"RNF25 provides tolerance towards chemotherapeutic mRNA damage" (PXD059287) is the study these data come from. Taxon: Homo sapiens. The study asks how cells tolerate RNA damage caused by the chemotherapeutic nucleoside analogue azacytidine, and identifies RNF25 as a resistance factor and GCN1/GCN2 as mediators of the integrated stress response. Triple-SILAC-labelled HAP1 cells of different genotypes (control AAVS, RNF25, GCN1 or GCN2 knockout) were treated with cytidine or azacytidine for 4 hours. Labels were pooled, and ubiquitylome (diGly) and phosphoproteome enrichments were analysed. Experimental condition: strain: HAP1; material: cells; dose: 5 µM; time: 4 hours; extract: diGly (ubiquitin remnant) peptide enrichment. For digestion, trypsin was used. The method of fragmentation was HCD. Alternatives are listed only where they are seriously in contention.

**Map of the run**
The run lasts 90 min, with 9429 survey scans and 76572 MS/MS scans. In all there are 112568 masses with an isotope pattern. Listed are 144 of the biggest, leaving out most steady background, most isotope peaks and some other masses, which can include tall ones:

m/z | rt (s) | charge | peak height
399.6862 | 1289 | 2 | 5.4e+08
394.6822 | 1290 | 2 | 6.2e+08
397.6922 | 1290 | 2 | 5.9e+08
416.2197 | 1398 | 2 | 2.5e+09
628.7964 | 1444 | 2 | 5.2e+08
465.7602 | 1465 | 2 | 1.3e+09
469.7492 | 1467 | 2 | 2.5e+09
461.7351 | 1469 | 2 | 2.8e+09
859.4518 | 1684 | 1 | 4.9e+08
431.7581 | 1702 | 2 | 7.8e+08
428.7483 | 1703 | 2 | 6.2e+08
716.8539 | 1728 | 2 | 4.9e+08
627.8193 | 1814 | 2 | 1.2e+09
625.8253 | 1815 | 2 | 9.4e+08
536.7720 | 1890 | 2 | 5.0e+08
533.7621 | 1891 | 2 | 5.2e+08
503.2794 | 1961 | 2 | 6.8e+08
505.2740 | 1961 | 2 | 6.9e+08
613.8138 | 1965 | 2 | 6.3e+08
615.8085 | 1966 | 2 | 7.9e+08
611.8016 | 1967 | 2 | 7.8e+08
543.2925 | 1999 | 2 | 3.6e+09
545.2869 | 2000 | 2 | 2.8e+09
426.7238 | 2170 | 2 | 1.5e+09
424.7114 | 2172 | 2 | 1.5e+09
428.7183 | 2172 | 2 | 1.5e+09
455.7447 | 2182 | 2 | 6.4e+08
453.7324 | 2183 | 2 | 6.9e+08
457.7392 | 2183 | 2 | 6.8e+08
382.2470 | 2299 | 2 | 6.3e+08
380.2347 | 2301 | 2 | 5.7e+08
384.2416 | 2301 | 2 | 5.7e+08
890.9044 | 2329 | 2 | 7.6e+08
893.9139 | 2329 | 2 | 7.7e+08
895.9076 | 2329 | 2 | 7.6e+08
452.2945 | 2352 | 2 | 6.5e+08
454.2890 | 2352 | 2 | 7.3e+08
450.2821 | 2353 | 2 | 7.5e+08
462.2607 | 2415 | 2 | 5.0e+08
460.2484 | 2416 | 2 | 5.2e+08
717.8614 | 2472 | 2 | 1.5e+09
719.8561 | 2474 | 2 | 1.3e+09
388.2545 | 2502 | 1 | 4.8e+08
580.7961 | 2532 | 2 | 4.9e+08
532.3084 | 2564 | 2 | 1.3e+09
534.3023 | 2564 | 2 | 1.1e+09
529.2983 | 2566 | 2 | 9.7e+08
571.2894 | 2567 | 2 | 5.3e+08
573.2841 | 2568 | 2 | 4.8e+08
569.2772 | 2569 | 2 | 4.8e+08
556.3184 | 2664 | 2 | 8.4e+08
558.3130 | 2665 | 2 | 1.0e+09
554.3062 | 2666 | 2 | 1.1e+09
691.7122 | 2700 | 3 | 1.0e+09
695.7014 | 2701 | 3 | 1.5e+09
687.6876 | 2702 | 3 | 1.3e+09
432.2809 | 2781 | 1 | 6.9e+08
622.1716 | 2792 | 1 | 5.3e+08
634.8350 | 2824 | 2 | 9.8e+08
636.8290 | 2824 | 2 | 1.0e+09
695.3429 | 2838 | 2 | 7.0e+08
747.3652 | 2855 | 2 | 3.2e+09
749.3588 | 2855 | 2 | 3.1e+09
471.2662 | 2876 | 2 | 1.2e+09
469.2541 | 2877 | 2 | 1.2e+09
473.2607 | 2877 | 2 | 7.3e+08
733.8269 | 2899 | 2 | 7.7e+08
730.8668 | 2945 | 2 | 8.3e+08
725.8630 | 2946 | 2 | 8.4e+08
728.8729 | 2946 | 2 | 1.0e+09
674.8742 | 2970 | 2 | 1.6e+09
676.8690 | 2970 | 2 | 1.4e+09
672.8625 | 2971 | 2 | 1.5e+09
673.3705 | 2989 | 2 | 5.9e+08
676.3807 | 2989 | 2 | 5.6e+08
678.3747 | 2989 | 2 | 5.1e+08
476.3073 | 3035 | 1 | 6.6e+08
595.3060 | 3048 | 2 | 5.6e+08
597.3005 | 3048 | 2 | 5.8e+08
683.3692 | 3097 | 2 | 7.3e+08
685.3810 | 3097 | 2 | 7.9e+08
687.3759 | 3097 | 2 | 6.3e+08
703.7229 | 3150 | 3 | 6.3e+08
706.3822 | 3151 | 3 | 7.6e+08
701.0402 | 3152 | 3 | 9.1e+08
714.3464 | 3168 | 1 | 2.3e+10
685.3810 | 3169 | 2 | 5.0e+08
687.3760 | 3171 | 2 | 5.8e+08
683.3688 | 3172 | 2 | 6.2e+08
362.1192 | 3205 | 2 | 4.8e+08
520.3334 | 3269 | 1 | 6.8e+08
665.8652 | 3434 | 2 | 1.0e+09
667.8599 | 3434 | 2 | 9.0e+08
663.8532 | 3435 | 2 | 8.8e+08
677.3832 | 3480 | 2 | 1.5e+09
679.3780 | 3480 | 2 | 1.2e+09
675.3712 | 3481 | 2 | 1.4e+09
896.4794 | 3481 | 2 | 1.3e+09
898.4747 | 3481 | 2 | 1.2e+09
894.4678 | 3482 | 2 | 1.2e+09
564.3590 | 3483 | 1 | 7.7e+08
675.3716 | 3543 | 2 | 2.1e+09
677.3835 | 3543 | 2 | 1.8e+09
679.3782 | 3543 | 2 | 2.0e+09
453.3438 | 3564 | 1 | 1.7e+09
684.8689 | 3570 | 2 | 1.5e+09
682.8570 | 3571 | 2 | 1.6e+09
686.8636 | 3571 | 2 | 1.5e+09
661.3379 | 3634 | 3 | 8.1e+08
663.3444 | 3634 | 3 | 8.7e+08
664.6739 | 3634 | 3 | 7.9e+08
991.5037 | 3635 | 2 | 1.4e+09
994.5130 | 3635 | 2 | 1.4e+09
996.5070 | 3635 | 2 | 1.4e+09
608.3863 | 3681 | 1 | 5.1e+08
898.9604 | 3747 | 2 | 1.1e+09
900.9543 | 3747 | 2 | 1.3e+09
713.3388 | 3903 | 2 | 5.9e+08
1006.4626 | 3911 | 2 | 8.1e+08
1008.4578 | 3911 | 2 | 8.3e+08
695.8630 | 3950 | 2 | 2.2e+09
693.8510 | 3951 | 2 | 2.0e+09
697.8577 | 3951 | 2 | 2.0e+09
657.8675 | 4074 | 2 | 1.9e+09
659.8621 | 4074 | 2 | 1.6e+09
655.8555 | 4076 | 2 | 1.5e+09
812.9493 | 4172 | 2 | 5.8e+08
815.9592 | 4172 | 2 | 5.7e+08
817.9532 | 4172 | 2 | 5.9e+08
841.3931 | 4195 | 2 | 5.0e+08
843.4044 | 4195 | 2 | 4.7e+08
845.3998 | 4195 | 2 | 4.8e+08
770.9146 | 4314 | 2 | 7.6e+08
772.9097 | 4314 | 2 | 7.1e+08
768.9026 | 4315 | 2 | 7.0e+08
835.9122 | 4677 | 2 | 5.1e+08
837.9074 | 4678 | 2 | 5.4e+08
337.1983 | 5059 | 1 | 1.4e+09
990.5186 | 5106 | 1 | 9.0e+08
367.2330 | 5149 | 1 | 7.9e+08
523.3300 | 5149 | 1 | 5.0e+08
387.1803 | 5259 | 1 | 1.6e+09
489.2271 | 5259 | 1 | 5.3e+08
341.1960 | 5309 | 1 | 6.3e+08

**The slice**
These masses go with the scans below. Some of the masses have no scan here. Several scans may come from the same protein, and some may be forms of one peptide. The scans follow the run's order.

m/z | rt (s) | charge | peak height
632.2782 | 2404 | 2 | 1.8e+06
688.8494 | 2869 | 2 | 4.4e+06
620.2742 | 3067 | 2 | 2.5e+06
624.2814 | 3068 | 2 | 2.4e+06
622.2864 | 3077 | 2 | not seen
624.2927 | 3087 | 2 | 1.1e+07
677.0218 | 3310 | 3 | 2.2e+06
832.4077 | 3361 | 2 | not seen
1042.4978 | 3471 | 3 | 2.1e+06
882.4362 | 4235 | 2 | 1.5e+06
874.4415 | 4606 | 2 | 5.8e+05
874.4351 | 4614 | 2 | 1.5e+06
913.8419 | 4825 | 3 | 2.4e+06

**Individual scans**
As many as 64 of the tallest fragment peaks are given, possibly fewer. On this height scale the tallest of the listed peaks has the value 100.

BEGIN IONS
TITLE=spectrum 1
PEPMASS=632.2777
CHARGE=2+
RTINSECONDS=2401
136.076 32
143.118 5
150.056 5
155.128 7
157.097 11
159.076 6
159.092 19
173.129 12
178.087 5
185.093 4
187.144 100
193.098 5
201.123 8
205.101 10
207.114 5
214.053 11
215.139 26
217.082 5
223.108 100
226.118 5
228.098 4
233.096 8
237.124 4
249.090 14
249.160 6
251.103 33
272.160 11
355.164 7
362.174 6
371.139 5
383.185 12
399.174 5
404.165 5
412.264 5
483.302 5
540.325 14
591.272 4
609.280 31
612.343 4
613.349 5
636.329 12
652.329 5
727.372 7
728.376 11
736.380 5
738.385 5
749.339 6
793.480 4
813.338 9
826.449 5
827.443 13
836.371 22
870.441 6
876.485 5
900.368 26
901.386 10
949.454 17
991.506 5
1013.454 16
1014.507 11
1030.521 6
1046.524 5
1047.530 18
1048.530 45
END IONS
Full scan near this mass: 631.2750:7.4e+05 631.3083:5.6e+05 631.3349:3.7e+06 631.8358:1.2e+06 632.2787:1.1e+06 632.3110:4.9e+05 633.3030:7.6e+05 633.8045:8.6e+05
Proposed sequence: SYLSGM[+15.9949]PEC[+125.0477]K[+8.0142]
Match confidence: very likely
Protein: AP-2 complex subunit mu (AP2M1, Q96CW1)
Fragment ions: y1 = 155.128; y2 = 383.185; y4 = 609.280; y6 = 813.338; y7 = 900.368; y8 = 1013.454; b2 = 251.103; y4-H2O = 591.272; y6-CH4SO = 749.339; y7-CH4SO = 836.371; y8-CH4SO = 949.454; b2-H2O = 233.096; a2 = 223.108; immonium Y = 136.076

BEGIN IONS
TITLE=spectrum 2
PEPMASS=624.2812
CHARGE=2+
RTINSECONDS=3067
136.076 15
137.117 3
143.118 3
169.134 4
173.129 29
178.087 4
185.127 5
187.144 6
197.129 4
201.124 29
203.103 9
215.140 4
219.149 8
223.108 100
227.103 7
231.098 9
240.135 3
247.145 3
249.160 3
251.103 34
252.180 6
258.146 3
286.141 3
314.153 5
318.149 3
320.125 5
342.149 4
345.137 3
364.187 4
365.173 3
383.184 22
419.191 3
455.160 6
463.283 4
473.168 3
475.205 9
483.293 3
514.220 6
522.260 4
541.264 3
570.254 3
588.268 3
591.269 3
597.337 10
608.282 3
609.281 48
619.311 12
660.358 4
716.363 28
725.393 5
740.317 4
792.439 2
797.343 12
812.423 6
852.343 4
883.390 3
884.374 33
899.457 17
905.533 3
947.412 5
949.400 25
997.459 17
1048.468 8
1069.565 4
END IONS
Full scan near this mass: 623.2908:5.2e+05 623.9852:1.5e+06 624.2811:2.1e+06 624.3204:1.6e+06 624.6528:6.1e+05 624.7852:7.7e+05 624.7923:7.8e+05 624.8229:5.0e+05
Compared with scan 1, this peptide measures about 15.99 Da lighter. The peaks in common include that scan's b2, y2 and y4. Moved by the same mass: that scan's y6 to 797.343, y7 to 884.374, y8 to 997.459.
Proposed sequence: SYLSGMPEC[+125.0477]K[+8.0142]
Match confidence: very likely
Protein: AP-2 complex subunit mu (AP2M1, Q96CW1)
Fragment ions: y2 = 383.184; y4 = 609.281; y5 = 740.317; y6 = 797.343; y7 = 884.374; y8 = 997.459; b2 = 251.103; b3 = 364.187; y1-H2O = 137.117; y2-H2O = 365.173; y4-H2O = 591.269; a2 = 223.108; LS-CO internal = 173.129; LS internal = 201.124; PE internal = 227.103; LSG-H2O internal = 240.135; LSG internal = 258.146; PEC[+125.0477] internal = 455.160; immonium Y = 136.076

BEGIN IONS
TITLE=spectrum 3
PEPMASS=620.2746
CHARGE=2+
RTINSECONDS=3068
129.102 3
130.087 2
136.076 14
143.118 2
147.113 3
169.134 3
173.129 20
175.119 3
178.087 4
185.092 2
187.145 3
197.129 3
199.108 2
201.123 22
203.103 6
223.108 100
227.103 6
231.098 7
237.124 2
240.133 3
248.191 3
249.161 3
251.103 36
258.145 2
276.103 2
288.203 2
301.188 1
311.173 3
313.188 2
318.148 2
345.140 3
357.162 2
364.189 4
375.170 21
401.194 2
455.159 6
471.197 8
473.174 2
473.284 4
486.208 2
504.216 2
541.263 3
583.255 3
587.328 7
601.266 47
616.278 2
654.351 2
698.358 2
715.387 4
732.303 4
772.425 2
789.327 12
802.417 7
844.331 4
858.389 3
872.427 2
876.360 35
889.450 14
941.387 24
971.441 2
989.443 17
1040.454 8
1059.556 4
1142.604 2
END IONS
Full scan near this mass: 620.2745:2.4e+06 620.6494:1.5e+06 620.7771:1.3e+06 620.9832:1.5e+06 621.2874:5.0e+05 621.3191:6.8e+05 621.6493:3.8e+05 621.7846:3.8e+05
Against scan 2, this peptide measures about 8.01 Da lighter. The peaks in common include scan 2's b2 and b3. Moved by the same mass: scan 2's y2 to 375.170, y4 to 601.266, y5 to 732.303, y6 to 789.327, y7 to 876.360.
Proposed sequence: SYLSGMPEC[+125.0477]K
Match confidence: very likely
Protein: AP-2 complex subunit mu (AP2M1, Q96CW1)
Fragment ions: y1 = 147.113; y2 = 375.170; y3 = 504.216; y4 = 601.266; y5 = 732.303; y6 = 789.327; y7 = 876.360; y8 = 989.443; b2 = 251.103; b3 = 364.189; y1-H2O = 129.102; y1-NH3 = 130.087; y2-H2O = 357.162; y4-H2O = 583.255; y8-H2O = 971.441; a2 = 223.108; LS-CO internal = 173.129; PE-CO internal = 199.108; LS internal = 201.123; PE internal = 227.103; LSG-H2O internal = 240.133; LSG internal = 258.145; SGM internal = 276.103; PEC[+125.0477] internal = 455.159; immonium Y = 136.076
Probably mixed in: TENPVIM[Oxidation]GLSSQNGQLR/3 at m/z 620.65, with y1 = 175.119; b2 = 231.098; y2 = 288.203; b3 = 345.140; y4 = 473.284; b5 = 541.263; y5 = 587.328; b6 = 654.351; y6 = 715.387; y7 = 802.417; y8 = 889.450; y10 = 1059.556

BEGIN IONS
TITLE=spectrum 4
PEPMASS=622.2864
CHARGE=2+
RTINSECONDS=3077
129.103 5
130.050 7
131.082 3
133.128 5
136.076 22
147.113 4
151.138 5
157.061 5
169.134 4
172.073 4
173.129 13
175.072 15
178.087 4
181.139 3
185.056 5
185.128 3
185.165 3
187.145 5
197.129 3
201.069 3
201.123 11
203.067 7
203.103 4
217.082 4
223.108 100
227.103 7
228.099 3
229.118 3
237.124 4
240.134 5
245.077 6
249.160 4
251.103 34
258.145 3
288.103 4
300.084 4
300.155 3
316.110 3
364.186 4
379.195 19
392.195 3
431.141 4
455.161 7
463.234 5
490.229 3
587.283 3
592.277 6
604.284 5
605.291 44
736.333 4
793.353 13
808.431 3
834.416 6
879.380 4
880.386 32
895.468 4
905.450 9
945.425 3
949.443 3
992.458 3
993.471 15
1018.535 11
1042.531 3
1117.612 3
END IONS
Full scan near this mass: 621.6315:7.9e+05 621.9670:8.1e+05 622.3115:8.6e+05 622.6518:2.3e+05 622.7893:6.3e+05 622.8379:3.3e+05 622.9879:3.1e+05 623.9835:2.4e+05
Relative to scan 3, this peptide measures about 4.02 Da heavier. Recurring here: scan 3's b2 and b3. Shifted by that mass: that scan's y1 to 151.138, y2 to 379.195, y4 to 605.291, y6 to 793.353, y7 to 880.386.
Proposed sequence: SYLSGMPEC[+125.0477]K[+4.0251]
Match confidence: very likely
Protein: AP-2 complex subunit mu (AP2M1, Q96CW1)
Fragment ions: y1 = 151.138; y2 = 379.195; y4 = 605.291; y6 = 793.353; y7 = 880.386; y8 = 993.471; b2 = 251.103; b3 = 364.186; b7 = 736.333; y1-H2O = 133.128; y4-H2O = 587.283; b5-H2O = 490.229; a2 = 223.108; LS-CO internal = 173.129; LS internal = 201.123; PE internal = 227.103; LSG-H2O internal = 240.134; LSG internal = 258.145; PEC[+125.0477] internal = 455.161; immonium Y = 136.076

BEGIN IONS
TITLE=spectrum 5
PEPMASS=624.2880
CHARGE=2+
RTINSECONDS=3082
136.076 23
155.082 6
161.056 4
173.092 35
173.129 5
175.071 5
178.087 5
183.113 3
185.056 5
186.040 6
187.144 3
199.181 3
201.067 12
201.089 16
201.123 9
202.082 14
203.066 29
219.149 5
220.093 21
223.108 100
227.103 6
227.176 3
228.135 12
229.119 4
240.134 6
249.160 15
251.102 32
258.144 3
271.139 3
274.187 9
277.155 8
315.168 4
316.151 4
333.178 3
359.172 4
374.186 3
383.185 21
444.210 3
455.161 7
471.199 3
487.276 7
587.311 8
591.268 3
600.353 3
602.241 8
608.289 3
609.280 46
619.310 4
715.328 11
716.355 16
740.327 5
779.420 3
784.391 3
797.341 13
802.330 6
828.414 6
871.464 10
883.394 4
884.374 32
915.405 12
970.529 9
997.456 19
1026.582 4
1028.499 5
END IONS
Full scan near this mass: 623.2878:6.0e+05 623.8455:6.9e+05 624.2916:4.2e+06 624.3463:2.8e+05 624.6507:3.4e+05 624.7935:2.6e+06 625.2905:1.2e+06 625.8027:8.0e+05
The same precursor as scan 2 and at about the same time. Recurring here: that scan's b2, y2, y4, y5, y6, y7 and y8.
Proposed sequence: SYLSGMPEC[+125.0477]K[+8.0142]
Match confidence: likely
Protein: AP-2 complex subunit mu (AP2M1, Q96CW1), if the peptide is right
Fragment ions: y2 = 383.185; y4 = 609.280; y5 = 740.327; y6 = 797.341; y7 = 884.374; y8 = 997.456; b2 = 251.102; y4-H2O = 591.268; a2 = 223.108; LS-CO internal = 173.129; LS-H2O internal = 183.113; LS internal = 201.123; PE internal = 227.103; LSG-H2O internal = 240.134; YL-CO internal = 249.160; LSG internal = 258.144; YL internal = 277.155; PEC[+125.0477] internal = 455.161; immonium Y = 136.076

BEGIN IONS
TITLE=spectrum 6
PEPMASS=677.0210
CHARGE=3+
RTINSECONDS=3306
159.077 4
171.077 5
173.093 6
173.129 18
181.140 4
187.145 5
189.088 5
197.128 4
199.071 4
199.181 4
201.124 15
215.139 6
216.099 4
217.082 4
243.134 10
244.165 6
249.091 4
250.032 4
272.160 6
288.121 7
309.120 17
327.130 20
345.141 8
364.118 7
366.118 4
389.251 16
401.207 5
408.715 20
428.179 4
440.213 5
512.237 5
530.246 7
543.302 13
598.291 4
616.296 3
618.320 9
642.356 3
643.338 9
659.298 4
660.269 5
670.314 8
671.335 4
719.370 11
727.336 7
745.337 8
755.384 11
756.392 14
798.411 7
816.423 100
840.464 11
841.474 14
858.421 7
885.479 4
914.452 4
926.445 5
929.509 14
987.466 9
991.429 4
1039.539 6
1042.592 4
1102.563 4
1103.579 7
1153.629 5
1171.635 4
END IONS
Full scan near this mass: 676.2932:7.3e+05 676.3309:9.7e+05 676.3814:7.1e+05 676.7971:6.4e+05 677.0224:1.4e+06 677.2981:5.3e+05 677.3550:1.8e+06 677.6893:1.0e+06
Proposed sequence: ESQISAEIELLPTNDK[GG]K
Match confidence: very likely
Protein: AP-2 complex subunit mu (AP2M1, Q96CW1)
Fragment ions: y2 = 389.251; y4 = 618.320; y5 = 719.370; y6 = 816.423; y6^2 = 408.715; y7 = 929.509; y8 = 1042.592; y9 = 1171.635; b2 = 217.082; b3 = 345.141; b6 = 616.296; b7 = 745.337; b8 = 858.421; b9 = 987.466; y6-H2O = 798.411; y9-H2O = 1153.629; b2-H2O = 199.071; b3-H2O = 327.130; b4-H2O = 440.213; a2 = 189.088; SA internal = 159.077; IS-CO internal = 173.129; IS internal = 201.124; EI-CO internal = 215.139; SQ internal = 216.099; EI internal = 243.134; ISA internal = 272.160; SAE internal = 288.121; ISAE internal = 401.207; PTND internal = 428.179; PTNDK[GG] internal = 670.314

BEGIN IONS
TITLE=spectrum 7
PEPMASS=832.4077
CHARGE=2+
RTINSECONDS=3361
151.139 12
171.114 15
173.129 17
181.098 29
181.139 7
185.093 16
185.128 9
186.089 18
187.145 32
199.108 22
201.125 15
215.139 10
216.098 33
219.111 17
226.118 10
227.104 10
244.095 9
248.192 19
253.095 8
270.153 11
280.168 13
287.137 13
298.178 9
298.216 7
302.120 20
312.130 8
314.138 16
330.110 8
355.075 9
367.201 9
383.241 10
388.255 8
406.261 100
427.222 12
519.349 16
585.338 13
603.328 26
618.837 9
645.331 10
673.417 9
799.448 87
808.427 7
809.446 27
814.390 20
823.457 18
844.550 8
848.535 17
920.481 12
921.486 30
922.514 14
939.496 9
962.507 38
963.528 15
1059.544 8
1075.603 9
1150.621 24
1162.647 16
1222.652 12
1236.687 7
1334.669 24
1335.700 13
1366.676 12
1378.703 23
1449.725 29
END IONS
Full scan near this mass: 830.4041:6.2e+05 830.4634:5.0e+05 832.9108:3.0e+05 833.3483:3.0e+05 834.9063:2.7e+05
Proposed sequence: GSGQGDSLYPVGYLDK[Label:13C(6)15N(2)]
Match confidence: very likely
Protein: ER membrane protein complex subunit 4 (EMC4, Q5J8M3)
Fragment ions: y2 = 270.153; y3 = 383.241; y5 = 603.328; y7 = 799.448; y8 = 962.507; y9 = 1075.603; y12 = 1334.669; b4-H2O = 312.130

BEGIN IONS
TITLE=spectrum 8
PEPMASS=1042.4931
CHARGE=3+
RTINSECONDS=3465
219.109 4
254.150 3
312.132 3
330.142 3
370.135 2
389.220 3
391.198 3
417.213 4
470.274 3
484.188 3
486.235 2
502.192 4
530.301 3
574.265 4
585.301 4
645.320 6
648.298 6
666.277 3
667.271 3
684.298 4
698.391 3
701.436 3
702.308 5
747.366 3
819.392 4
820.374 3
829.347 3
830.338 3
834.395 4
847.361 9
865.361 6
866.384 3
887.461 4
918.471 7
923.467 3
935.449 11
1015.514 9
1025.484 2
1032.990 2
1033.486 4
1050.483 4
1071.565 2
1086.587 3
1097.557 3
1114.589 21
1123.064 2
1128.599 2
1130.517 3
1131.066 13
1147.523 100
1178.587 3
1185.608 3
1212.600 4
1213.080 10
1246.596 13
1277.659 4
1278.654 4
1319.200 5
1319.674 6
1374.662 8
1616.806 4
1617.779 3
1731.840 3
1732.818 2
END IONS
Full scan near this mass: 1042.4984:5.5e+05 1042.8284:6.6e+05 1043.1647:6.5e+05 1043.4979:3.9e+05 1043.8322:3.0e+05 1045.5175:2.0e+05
Proposed sequence: GSGQGDSLYPVGYLDK[GG]QVPDTSVQETDR
Match confidence: near certain
Protein: ER membrane protein complex subunit 4 (EMC4, Q5J8M3)
Fragment ions: y3 = 391.198; y5 = 648.298; y6 = 747.366; y7 = 834.395; y8 = 935.449; y9 = 1050.483; y10 = 1147.523; y10^2 = 574.265; y11 = 1246.596; y12 = 1374.662; y13 = 1616.806; y14 = 1731.840; y17^2 = 1032.990; y19^2 = 1131.066; y20^2 = 1212.600; b4 = 330.142; b6 = 502.192; b8 = 702.308; b9 = 865.361; y10-NH3 = 1130.517; b4-H2O = 312.132; b5-NH3 = 370.135; b6-H2O = 484.188; b8-H2O = 684.298; b9-H2O = 847.361; PVG internal = 254.150; YPVG internal = 417.213; K[GG]QV internal = 470.274; DK[GG]Q internal = 486.235; PVGYL internal = 530.301; DK[GG]QV internal = 585.301; y17^2 iso1 = 1033.486

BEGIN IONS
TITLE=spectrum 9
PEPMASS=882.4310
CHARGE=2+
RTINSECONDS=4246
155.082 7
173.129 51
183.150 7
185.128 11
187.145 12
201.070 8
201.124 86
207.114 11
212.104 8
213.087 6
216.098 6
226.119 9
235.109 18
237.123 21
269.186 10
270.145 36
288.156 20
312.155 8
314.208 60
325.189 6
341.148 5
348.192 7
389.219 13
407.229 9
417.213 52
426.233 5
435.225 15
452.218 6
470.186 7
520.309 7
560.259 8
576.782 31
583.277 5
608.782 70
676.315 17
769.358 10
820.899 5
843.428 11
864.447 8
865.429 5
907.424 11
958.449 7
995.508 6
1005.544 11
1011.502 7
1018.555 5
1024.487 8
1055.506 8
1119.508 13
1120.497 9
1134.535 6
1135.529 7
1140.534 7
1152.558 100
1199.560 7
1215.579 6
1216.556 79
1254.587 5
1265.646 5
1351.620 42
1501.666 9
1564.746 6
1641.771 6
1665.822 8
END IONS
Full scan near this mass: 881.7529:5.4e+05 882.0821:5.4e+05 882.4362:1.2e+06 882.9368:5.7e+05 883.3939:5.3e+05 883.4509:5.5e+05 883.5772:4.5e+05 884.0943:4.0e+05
Proposed sequence: SISFIPPDGEFELM[Oxidation]R[Label:13C(6)15N(4)]
Match confidence: near certain
Protein: AP-2 complex subunit mu (AP2M1, Q96CW1)
Fragment ions: y1 = 185.128; y7 = 907.424; y9 = 1119.508; y9^2 = 560.259; y10 = 1216.556; y10^2 = 608.782; b2 = 201.124; b3 = 288.156; b4 = 435.225; y7-CH4SO = 843.428; y8-CH4SO = 958.449; y9-CH4SO = 1055.506; y10-CH4SO = 1152.558; y10-CH4SO^2 = 576.782; y11-CH4SO = 1265.646; b3-H2O = 270.145; b4-H2O = 417.213; a2 = 173.129; a4 = 407.229; SF-CO internal = 207.114; PD internal = 213.087; SF internal = 235.109; ISF internal = 348.192

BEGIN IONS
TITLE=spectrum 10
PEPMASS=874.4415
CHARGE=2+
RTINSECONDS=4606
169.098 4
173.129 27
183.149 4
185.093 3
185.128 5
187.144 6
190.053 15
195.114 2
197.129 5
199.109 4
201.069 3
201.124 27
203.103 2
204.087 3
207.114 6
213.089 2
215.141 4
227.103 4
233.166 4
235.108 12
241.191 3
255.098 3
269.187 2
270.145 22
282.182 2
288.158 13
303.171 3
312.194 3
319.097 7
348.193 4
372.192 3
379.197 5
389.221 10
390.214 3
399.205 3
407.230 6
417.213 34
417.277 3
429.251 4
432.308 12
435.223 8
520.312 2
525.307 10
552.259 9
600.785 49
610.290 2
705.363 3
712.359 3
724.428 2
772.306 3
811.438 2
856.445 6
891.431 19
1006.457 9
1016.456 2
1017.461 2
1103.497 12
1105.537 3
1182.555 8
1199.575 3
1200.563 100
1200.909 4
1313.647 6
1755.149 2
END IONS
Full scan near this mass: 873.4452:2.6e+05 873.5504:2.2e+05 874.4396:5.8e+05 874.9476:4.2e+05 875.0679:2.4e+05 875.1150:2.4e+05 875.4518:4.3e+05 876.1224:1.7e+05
Compared with scan 9, the neutral mass is about 15.98 Da lighter. Shared peaks include scan 9's b2, b3, b4 and y1. Moved by the same mass, divided by the ion's charge: that scan's y7 to 891.431, y9^2 to 552.259, y10 to 1200.563, y10^2 to 600.785.
Proposed sequence: SISFIPPDGEFELMR[Label:13C(6)15N(4)]
Match confidence: very likely
Protein: AP-2 complex subunit mu (AP2M1, Q96CW1)
Fragment ions: y1 = 185.128; y3 = 429.251; y5 = 705.363; y7 = 891.431; y8 = 1006.457; y9 = 1103.497; y9^2 = 552.259; y10 = 1200.563; y10^2 = 600.785; y11 = 1313.647; b2 = 201.124; b3 = 288.158; b4 = 435.223; y10-H2O = 1182.555; b3-H2O = 270.145; b4-H2O = 417.213; a2 = 173.129; a4 = 407.230; PD-CO internal = 185.093; PP internal = 195.114; SF-CO internal = 207.114; PD internal = 213.089; SF internal = 235.108; ISF internal = 348.193

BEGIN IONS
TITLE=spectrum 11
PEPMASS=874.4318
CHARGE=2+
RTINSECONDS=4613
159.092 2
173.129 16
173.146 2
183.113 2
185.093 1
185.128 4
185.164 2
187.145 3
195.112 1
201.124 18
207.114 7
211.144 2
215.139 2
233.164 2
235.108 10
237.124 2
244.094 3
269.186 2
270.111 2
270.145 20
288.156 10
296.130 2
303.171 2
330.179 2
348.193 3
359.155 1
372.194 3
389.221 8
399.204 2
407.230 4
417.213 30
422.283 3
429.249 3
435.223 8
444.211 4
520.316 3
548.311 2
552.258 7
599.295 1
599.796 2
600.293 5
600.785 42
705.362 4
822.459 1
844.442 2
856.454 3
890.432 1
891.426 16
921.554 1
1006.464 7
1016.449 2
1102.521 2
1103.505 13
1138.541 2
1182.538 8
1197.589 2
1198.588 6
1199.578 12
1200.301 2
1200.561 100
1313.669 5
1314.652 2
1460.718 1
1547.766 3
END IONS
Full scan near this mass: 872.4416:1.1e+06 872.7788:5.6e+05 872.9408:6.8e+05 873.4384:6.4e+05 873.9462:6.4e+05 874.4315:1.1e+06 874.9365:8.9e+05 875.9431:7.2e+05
Same precursor as scan 10 and at about the same time. The peaks in common include scan 10's y5, y7, y8, y9, y9^2, y10, y10^2 and y11.
Proposed sequence: SISFIPPDGEFELMR[Label:13C(6)15N(4)]
Match confidence: near certain
Protein: AP-2 complex subunit mu (AP2M1, Q96CW1)
Fragment ions: y1 = 185.128; y3 = 429.249; y5 = 705.362; y7 = 891.426; y8 = 1006.464; y9 = 1103.505; y9^2 = 552.258; y10 = 1200.561; y10^2 = 600.785; y11 = 1313.669; y12 = 1460.718; y13 = 1547.766; b2 = 201.124; b3 = 288.156; b4 = 435.223; b5 = 548.311; y10-H2O = 1182.538; b2-H2O = 183.113; b3-H2O = 270.145; b4-H2O = 417.213; a2 = 173.129; a4 = 407.230; a5 = 520.316; PP internal = 195.112; SF-CO internal = 207.114; IP internal = 211.144; SF internal = 235.108; PDG internal = 270.111; ISF internal = 348.193

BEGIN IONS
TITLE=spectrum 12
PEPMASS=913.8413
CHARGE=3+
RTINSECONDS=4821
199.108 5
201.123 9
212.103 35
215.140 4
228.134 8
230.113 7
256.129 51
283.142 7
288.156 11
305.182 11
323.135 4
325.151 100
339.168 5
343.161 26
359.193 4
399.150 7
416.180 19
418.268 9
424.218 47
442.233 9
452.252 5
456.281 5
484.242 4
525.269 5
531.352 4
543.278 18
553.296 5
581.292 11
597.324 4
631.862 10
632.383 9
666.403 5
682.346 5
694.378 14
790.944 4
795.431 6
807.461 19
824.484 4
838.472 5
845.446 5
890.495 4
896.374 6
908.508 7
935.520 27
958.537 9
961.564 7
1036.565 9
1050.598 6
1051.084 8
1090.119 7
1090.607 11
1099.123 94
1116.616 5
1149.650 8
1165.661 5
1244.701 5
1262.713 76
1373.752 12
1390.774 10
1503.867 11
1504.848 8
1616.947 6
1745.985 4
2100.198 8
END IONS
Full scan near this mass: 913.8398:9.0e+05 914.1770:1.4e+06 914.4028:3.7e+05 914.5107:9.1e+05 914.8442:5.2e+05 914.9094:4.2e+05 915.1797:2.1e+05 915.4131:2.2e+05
Proposed sequence: [Acetyl]-AAASVTPPGSLELLQPGFSK[GG]TLLGTK
Match confidence: near certain
Protein: TNF receptor-associated factor 2 (TRAF2, Q12933)
Fragment ions: y3 = 305.182; y4 = 418.268; y5 = 531.352; y8 = 961.564; y10 = 1165.661; y11 = 1262.713; y11^2 = 631.862; y12 = 1390.774; y13 = 1503.867; y14 = 1616.947; y15 = 1745.985; y19 = 2100.198; y19^2 = 1050.598; y20^2 = 1099.123; y21^2 = 1149.650; b3 = 256.129; b4 = 343.161; b5 = 442.233; b6 = 543.278; y3-NH3 = 288.156; y4-NH3^2 = 201.123; y11-H2O = 1244.701; y12-NH3 = 1373.752; y20-H2O^2 = 1090.119; b4-H2O = 325.151; b5-H2O = 424.218; b6-H2O = 525.269; a3 = 228.134; TP internal = 199.108; AAS-H2O internal = 212.103; TL internal = 215.140; AAS internal = 230.113; QPG internal = 283.142; PPGS internal = 339.168; ASVT internal = 359.193; PPGSL internal = 452.252; PGSLE internal = 484.242; PPGSLE internal = 581.292; PGSLEL internal = 597.324

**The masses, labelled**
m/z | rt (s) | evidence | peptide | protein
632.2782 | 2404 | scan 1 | SYLSGM[+15.9949]PEC[+125.0477]K[+8.0142] | AP2M1
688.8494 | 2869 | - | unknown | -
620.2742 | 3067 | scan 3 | SYLSGMPEC[+125.0477]K | AP2M1
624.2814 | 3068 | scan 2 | SYLSGMPEC[+125.0477]K[+8.0142] | AP2M1
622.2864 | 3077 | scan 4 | SYLSGMPEC[+125.0477]K[+4.0251] | AP2M1
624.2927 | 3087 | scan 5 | SYLSGMPEC[+125.0477]K[+8.0142] (uncertain) | AP2M1, if the peptide is right
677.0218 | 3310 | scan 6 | ESQISAEIELLPTNDK[GG]K | AP2M1
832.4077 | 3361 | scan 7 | GSGQGDSLYPVGYLDK[Label:13C(6)15N(2)] | EMC4
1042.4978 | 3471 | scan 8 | GSGQGDSLYPVGYLDK[GG]QVPDTSVQETDR | EMC4
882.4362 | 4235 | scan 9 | SISFIPPDGEFELM[Oxidation]R[Label:13C(6)15N(4)] | AP2M1
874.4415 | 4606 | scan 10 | SISFIPPDGEFELMR[Label:13C(6)15N(4)] | AP2M1
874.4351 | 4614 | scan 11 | SISFIPPDGEFELMR[Label:13C(6)15N(4)] | AP2M1
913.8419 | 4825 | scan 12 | [Acetyl]-AAASVTPPGSLELLQPGFSK[GG]TLLGTK | TRAF2

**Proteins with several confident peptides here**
- Scans 1, 2, 3, 4, 6, 9, 10 and 11: 3 peptides of AP-2 complex subunit mu (AP2M1, Q96CW1). These scans cover residues 204-213, 262-276 and 363-379 of its 435 residues. Scan 5 may belong here too.
- Scans 7 and 8: 2 peptides of ER membrane protein complex subunit 4 (EMC4, Q5J8M3). These scans cover residues 35-62 of its 183 residues.